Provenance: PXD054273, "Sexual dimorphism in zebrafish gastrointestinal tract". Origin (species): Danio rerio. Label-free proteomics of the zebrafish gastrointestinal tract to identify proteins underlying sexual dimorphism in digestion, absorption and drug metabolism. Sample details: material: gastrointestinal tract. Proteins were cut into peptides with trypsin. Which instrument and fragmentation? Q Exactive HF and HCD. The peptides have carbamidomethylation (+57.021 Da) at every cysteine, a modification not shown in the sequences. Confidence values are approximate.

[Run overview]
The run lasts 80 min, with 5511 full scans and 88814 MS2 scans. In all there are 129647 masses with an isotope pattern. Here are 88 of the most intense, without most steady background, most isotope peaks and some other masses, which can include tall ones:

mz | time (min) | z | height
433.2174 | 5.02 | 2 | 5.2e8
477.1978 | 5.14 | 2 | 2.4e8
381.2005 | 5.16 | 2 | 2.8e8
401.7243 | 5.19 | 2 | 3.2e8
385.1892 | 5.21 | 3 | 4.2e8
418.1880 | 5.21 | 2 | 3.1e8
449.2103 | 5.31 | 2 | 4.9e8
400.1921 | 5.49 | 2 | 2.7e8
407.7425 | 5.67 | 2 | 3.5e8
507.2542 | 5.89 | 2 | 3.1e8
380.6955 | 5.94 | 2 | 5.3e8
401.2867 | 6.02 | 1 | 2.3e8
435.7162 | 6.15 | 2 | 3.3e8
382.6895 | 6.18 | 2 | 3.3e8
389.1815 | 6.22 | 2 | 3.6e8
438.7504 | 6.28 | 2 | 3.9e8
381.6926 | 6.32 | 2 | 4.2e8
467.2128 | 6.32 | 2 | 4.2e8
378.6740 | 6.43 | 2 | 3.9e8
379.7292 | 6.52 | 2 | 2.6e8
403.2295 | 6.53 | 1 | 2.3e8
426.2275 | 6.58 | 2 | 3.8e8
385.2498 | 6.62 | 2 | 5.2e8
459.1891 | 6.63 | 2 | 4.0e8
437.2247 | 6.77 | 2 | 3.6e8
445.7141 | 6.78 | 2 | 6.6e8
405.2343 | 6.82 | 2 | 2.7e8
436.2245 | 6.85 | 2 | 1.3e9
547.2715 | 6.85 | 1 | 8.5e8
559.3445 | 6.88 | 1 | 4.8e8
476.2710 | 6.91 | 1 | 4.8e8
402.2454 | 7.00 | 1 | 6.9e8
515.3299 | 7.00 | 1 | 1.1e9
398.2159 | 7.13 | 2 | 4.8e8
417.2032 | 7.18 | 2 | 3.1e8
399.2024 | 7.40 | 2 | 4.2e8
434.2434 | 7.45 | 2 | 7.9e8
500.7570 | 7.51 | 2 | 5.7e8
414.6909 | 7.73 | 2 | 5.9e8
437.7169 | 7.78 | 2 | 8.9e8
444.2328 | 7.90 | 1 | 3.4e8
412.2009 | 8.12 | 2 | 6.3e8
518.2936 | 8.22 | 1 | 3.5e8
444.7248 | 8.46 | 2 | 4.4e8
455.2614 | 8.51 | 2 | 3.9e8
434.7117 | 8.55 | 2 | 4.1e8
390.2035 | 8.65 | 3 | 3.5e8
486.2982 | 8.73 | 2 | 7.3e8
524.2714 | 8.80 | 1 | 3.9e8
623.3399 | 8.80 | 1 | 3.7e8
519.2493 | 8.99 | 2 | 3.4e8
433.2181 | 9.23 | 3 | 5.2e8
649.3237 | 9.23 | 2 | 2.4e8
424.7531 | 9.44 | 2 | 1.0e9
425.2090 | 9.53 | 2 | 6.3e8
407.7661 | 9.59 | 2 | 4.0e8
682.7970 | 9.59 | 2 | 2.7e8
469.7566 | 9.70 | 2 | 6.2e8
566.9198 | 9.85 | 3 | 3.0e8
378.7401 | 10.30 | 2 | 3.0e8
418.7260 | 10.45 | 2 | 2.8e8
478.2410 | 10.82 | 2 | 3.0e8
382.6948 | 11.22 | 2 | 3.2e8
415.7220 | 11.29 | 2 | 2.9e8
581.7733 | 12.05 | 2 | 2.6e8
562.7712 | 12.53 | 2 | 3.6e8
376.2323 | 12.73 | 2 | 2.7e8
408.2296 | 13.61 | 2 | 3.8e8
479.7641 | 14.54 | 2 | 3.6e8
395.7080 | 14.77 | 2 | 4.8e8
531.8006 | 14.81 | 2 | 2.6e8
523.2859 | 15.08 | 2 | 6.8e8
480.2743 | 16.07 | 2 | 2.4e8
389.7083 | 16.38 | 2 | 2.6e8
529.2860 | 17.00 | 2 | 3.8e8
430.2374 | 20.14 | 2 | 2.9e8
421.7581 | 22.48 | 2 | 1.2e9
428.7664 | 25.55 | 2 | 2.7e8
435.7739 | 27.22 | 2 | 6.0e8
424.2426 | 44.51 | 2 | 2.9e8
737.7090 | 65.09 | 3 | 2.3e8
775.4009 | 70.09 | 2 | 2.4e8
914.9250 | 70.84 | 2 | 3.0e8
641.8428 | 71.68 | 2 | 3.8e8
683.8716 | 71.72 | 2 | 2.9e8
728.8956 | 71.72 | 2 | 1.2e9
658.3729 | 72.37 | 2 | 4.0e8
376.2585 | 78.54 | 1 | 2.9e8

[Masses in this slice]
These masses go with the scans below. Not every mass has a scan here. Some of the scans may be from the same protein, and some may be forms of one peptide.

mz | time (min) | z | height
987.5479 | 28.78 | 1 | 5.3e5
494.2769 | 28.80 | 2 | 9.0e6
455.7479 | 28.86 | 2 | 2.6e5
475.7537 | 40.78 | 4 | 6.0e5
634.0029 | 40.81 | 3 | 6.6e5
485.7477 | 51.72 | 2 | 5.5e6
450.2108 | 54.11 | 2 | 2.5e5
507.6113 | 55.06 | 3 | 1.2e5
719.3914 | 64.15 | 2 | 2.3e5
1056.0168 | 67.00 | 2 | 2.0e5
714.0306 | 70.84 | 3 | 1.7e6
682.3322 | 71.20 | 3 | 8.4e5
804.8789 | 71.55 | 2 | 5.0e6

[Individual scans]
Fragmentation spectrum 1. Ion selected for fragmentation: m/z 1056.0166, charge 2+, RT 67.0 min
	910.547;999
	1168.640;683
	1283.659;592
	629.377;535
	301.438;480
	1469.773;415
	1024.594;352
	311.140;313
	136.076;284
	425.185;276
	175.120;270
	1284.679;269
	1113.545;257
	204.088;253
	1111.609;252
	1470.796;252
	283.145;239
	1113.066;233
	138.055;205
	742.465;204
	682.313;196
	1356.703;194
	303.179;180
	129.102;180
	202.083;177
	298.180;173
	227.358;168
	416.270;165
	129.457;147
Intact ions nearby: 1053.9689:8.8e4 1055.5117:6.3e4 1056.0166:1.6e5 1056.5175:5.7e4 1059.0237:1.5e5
Peak labels: 136.076 imm(Y), 175.120 y1, 202.083 internal NS, 283.145 a2, 303.179 y2, 311.140 b2, 425.185 b3, 629.377 y5, 742.465 y6, 910.547 y8, 1024.594 y9, 1111.609 y10, 1168.640 y11, 1283.659 y12, 1469.773 y14
Match: YFNSESVDGSNPALNVLQR selected as M+1 (0.99)
From: E3 ubiquitin-protein ligase TRIP12 (trip12, F1RCR6)

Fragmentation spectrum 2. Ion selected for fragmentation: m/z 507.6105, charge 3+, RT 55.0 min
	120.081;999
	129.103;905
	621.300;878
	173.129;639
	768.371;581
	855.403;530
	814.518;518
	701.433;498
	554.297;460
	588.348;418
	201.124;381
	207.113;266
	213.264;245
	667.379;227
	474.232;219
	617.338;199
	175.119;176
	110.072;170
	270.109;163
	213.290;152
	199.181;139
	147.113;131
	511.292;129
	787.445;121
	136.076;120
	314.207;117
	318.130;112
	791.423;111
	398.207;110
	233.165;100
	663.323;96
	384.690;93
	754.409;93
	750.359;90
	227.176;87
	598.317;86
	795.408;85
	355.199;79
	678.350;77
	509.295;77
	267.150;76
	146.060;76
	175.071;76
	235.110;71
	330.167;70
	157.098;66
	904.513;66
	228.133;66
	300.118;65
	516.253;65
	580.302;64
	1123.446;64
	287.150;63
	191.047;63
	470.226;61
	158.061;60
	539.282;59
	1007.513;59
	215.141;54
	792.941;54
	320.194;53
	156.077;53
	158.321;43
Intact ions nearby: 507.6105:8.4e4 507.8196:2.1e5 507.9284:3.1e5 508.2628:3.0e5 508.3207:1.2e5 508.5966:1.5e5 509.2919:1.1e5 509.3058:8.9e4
Peak labels: 110.072 imm(H), 175.071 b2, 175.119 y1, 207.113 y3^2+, 509.295 y8^2+, 617.338 y10^2+, 678.350 y5, 791.423 y6, 904.513 y7
Match: SSISELILQHTHR (0.90)
From: GTPase IMAP family member 8 (LOC100007727, A0AB32TFF9)

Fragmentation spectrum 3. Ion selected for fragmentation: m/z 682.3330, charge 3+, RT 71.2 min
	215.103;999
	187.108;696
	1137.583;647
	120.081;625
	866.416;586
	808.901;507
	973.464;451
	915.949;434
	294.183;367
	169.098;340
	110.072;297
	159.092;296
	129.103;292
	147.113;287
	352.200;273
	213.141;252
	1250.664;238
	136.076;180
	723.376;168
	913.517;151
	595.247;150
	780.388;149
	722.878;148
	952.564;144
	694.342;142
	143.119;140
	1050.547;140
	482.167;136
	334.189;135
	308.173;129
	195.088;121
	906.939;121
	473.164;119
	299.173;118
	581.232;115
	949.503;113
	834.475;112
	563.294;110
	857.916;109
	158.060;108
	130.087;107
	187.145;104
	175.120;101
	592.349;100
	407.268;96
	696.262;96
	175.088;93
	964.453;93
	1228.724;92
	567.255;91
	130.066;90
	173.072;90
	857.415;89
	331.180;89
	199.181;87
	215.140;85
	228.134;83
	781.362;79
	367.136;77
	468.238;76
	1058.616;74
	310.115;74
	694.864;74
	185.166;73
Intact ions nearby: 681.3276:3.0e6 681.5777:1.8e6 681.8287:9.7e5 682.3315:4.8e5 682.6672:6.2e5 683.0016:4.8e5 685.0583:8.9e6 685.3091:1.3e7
Peak labels: 110.072 imm(H), 120.081 imm(F), 129.103 y1-H2O, 130.087 y1-NH3, 147.113 y1, 187.108 a2, 195.088 internal GH, 215.103 b2, 228.134 internal LN, 294.183 y2, 299.173 internal LNA, 308.173 internal GHI, 310.115 internal N[+0.9840]GH, 367.136 internal GN[+0.9840]GH, 407.268 y3, 592.349 y5, 722.878 y13^2+, 723.376 y13^2+ isotope, 780.388 y14^2+, 808.901 y15^2+, 834.475 y7, 857.415 y16-H2O^2+, 857.916 y16-H2O^2+ isotope, 866.416 y16^2+, 906.939 y17-H2O^2+, 915.949 y17^2+, 949.503 y8, 964.453 y18-H2O^2+, 973.464 y18^2+, 1050.547 y9, 1137.583 y10, 1250.664 y11
Match: VDVDGN[+0.9840]GHISTDELNALFK (0.95)
From: Plastin-2 (lcp1, Q6P698)

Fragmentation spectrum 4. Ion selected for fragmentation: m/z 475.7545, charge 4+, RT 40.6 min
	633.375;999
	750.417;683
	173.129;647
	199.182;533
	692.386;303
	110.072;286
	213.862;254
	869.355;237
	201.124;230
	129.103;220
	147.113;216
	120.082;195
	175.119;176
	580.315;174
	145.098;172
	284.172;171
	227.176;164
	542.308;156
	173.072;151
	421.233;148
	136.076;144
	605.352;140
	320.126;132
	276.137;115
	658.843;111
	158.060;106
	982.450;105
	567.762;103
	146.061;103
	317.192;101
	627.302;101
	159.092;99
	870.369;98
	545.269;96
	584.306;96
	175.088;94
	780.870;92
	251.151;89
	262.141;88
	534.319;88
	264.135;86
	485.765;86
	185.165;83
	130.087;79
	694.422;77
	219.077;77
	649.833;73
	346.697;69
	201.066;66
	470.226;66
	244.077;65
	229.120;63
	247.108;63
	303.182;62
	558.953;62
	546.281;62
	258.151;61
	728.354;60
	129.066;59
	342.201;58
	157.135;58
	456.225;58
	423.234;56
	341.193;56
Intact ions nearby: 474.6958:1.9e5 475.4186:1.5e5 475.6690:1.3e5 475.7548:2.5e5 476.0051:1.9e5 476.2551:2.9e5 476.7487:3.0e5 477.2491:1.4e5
Peak labels: 110.072 imm(H), 129.103 y1-H2O, 130.087 y1-NH3, 147.113 y1, 199.182 a2, 227.176 b2, 284.172 y2, 303.182 y5^2+, 346.697 y6^2+, 421.233 y3, 534.319 y4, 605.352 y5, 649.833 y12-H2O^2+, 658.843 y12^2+, 692.386 y6, 780.870 y14^2+
Match: ILLDEHTSADLSALHHK (0.99)
From: GTPase IMAP family member 8 (LOC100007727, A0AB32TFF9)

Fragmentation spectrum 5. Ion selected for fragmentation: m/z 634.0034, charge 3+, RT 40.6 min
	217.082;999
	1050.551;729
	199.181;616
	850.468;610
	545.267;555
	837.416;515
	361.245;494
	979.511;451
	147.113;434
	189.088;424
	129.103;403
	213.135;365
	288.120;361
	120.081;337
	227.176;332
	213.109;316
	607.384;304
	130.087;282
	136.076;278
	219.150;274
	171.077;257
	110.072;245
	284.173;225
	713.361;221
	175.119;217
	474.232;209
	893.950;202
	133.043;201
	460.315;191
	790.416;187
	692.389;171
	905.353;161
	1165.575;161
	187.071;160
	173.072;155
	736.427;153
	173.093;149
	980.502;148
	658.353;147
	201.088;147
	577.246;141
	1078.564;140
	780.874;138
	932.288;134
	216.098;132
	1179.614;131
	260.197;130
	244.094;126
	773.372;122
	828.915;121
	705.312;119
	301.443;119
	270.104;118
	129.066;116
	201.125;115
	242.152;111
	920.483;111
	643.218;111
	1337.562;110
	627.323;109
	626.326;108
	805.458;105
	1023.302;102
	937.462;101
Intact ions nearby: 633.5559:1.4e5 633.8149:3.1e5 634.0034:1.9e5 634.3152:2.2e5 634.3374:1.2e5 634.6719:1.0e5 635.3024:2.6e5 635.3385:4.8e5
Same neutral mass as scan 4, in a different charge state and at about the same time. The peaks in common include scan 4's b2, y1, y2, y6 and y14^2+.
Peak labels: 110.072 imm(H), 129.103 y1-H2O, 130.087 y1-NH3, 147.113 y1, 199.181 a2, 227.176 b2, 284.173 y2, 692.389 y6, 780.874 y14^2+, 805.458 y7, 828.915 y15-NH3^2+, 837.416 y15^2+, 893.950 y16^2+, 920.483 y8, 980.502 b9, 1078.564 y10, 1179.614 y11
Match: ILLDEHTSADLSALHHK (0.99)
From: GTPase IMAP family member 8 (LOC100007727, A0AB32TFF9)

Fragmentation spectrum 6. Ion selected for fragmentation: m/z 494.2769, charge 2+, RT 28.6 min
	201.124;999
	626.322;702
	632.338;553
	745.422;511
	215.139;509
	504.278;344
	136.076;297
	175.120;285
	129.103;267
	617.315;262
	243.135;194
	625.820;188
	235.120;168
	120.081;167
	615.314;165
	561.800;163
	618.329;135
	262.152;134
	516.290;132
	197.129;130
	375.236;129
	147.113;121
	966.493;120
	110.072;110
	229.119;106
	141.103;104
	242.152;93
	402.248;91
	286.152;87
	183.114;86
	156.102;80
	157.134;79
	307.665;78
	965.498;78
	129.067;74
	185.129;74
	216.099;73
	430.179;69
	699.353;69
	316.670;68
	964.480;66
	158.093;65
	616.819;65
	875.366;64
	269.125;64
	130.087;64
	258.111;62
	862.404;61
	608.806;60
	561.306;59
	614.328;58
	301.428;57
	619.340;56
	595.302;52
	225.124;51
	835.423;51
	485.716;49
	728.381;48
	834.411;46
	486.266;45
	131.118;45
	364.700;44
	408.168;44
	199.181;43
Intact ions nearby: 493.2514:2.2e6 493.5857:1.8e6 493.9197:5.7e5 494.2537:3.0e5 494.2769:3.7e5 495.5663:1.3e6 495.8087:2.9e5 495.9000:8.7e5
Peak labels: 158.093 y1-NH3, 175.120 y1, 215.139 a2, 225.124 b2-H2O, 243.135 b2, 262.152 y2, 307.665 y5-H2O^2+, 316.670 y5^2+, 364.700 y6-NH3^2+, 375.236 y3, 486.266 y4-H2O, 504.278 y4, 614.328 y5-H2O, 615.314 y5-NH3, 632.338 y5, 745.422 y6
Match: EIIQEISR (0.98)
From: Plastin-2 (lcp1, Q6P698)

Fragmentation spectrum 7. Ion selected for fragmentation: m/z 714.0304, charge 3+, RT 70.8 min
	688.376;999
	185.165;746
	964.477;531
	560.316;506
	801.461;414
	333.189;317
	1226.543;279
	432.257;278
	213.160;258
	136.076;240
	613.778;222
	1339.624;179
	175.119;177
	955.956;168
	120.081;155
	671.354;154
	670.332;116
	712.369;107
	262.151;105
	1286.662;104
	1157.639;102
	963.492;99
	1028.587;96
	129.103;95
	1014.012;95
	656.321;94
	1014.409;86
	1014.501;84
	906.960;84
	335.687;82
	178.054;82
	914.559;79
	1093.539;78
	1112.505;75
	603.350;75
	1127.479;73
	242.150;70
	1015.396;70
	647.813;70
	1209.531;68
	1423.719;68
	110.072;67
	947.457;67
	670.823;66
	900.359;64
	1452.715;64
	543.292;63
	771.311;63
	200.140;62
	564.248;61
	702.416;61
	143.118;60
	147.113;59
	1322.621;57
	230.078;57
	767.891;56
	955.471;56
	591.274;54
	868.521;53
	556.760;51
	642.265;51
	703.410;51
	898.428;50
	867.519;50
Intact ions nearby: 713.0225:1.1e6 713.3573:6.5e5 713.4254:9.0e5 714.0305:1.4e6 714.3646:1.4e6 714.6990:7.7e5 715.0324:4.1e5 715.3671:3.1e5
Peak labels: 110.072 imm(H), 120.081 imm(F), 175.119 y1, 185.165 a2, 213.160 b2, 230.078 internal DN, 242.150 internal LQ, 262.151 y2, 333.189 y3, 335.687 y6-H2O^2+, 432.257 y4, 543.292 y5-NH3, 556.760 b9^2+, 560.316 y5, 613.778 b10^2+, 671.354 y6-NH3, 688.376 y6, 712.369 y12^2+, 767.891 y13-NH3^2+, 801.461 y7, 906.960 y15^2+, 955.471 y16-H2O^2+, 955.956 y16-NH3^2+, 964.477 y16^2+, 1014.012 y17^2+, 1028.587 y9, 1112.505 b9, 1157.639 y10, 1209.531 b10-NH3, 1226.543 b10, 1286.662 y11, 1339.624 b11, 1423.719 y12, 1452.715 b12
Match: LVDNFQHEENLLQQVASR (0.99)
From: E3 ubiquitin-protein ligase TRIP12 (trip12, F1RCR6)

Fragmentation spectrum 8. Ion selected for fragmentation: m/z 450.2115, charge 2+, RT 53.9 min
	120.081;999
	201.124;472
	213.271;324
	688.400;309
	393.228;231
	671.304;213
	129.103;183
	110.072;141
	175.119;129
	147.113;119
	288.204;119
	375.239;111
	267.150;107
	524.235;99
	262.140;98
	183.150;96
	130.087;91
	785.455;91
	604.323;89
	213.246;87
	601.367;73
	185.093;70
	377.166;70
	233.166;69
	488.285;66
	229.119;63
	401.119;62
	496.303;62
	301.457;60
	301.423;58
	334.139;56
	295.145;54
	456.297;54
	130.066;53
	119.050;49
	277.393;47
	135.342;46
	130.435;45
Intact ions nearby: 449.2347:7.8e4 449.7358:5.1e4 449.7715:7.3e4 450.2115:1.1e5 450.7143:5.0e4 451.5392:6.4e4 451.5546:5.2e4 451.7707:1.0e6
Peak labels: 120.081 imm(F), 129.103 y1-H2O, 130.087 y1-NH3, 147.113 y1, 201.124 a2, 229.119 b2, 262.140 y2, 267.150 internal FF-CO, 295.145 internal FF, 377.166 y3, 524.235 y4, 671.304 y5
Match: DLFFDDK (0.99)
From: Si:ch211-240l19.5 (si:ch211-240l19.5, Q1ED31)

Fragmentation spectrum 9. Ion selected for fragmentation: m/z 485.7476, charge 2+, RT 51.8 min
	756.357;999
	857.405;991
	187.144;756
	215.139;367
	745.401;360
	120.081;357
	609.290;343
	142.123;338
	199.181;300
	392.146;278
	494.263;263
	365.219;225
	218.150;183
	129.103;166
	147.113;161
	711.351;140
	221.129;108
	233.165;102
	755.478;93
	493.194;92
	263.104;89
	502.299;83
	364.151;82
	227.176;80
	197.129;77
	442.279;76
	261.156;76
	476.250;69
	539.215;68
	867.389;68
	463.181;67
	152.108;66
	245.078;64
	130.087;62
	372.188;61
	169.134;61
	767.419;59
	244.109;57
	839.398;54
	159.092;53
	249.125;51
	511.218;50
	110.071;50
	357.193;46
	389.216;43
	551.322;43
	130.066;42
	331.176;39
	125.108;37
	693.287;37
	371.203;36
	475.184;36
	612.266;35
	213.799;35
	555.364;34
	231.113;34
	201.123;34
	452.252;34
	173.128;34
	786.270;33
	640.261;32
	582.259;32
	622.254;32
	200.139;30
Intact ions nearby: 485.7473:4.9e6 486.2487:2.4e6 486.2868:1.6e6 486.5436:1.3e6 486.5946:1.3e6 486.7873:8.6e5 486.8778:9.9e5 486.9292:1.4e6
Peak labels: 120.081 imm(F), 129.103 y1-H2O, 130.087 y1-NH3, 147.113 y1, 187.144 a2, 197.129 b2-H2O, 200.139 y2-H2O, 201.123 y2-NH3, 215.139 b2, 218.150 y2, 221.129 internal TF-CO, 231.113 internal TF-H2O, 245.078 internal DE, 249.125 internal TF, 263.104 internal FD, 364.151 internal TFD, 365.219 y3, 392.146 internal FDE, 463.181 internal DEFA, 476.250 y4-H2O, 493.194 internal TFDE, 494.263 y4, 539.215 internal FDEF, 609.290 y5, 756.357 y6, 839.398 y7-H2O, 857.405 y7
Match: ITFDEFAK (0.99)
From: Plastin-2 (lcp1, Q6P698)

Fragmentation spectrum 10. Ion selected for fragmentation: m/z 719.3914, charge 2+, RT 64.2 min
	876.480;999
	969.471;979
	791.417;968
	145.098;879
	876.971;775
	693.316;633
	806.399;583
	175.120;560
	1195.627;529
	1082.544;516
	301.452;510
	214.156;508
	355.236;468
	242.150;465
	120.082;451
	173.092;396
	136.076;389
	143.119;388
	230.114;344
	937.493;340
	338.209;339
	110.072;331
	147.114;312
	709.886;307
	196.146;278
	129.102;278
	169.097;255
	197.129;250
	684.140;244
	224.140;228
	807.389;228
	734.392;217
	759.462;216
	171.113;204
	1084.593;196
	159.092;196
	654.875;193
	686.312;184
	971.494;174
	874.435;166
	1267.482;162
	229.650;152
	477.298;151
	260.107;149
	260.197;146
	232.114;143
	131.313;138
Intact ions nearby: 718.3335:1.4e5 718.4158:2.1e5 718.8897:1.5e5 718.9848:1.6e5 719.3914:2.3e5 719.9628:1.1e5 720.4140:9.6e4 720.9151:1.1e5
Peak labels: 136.076 imm(Y), 175.120 y1, 214.156 a2, 224.140 b2-H2O, 242.150 b2, 338.209 b3-NH3, 355.236 b3, 693.316 y6, 709.886 precursor-H2O^2+, 806.399 y7, 969.471 y8, 1082.544 y9, 1195.627 y10
Match: QLLLYLTSNSER selected as M+1 (0.99)
From: E3 ubiquitin-protein ligase TRIP12 (trip12, F1RCR6)

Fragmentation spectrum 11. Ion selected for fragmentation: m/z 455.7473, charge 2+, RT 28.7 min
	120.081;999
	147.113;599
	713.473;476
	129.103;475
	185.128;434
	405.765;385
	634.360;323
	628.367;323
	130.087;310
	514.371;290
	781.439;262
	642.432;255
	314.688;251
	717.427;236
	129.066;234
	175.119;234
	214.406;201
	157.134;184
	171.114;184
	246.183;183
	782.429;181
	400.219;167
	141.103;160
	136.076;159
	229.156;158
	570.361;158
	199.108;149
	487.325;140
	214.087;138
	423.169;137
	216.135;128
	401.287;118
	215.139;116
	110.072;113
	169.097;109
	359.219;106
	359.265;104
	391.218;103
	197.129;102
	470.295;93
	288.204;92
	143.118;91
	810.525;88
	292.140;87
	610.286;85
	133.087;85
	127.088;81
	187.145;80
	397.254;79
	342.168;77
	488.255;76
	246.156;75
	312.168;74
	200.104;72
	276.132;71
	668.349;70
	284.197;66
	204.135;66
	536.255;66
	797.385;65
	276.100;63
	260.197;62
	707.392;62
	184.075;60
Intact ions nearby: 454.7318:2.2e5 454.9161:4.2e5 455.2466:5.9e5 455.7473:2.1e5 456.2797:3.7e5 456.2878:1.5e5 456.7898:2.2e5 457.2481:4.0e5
Peak labels: 120.081 imm(F), 129.066 b2, 129.103 y1-H2O, 130.087 y1-NH3, 147.113 y1, 229.156 y2-NH3, 246.183 y2, 276.132 b3, 359.219 y6-CH4SO^2+, 359.265 y3, 391.218 y6^2+, 423.169 b4, 470.295 y4-NH3, 487.325 y4, 488.255 internal M[+15.9949]QLV, 536.255 internal FM[+15.9949]QL, 570.361 y5-CH4SO, 634.360 y5, 717.427 y6-CH4SO, 781.439 y6
Match: GAFM[+15.9949]QLVK selected as M+1 (0.99)
From: GTPase IMAP family member 8 (LOC100007727, A0AB32TFF9)

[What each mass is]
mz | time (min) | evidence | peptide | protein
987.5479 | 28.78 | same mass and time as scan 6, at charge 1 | EIIQEISR | lcp1
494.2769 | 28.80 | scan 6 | EIIQEISR | lcp1
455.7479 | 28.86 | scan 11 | GAFM[+15.9949]QLVK selected as M+1 | GTPase IMAP family member 8 (A0AB32TFF9)
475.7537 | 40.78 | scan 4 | ILLDEHTSADLSALHHK | GTPase IMAP family member 8 (A0AB32TFF9)
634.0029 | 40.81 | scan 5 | ILLDEHTSADLSALHHK | GTPase IMAP family member 8 (A0AB32TFF9)
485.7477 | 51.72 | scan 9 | ITFDEFAK | lcp1
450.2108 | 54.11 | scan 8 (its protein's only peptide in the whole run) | DLFFDDK | si:ch211-240l19.5 (rests on one peptide)
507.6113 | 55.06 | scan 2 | SSISELILQHTHR | GTPase IMAP family member 8 (A0AB32TFF9)
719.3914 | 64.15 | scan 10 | QLLLYLTSNSER selected as M+1 | trip12
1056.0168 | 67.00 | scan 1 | YFNSESVDGSNPALNVLQR selected as M+1 | trip12
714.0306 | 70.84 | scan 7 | LVDNFQHEENLLQQVASR | trip12
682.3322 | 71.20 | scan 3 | VDVDGN[+0.9840]GHISTDELNALFK | lcp1
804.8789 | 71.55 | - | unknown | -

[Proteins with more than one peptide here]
- Scans 1, 7 and 10: 3 peptides of E3 ubiquitin-protein ligase TRIP12 (trip12, F1RCR6). These scans cover residues 669-686, 1143-1161 and 1205-1216 of its 2026 residues.
- Scans 2, 4, 5 and 11: 3 peptides of GTPase IMAP family member 8 (LOC100007727, A0AB32TFF9). These scans cover residues 236-248, 1764-1780 and 1934-1941 of its 2851 residues.
- Scans 3, 6 and 9: 3 peptides of Plastin-2 (lcp1, Q6P698). These scans cover residues 21-39, 52-59 and 69-76 of its 624 residues.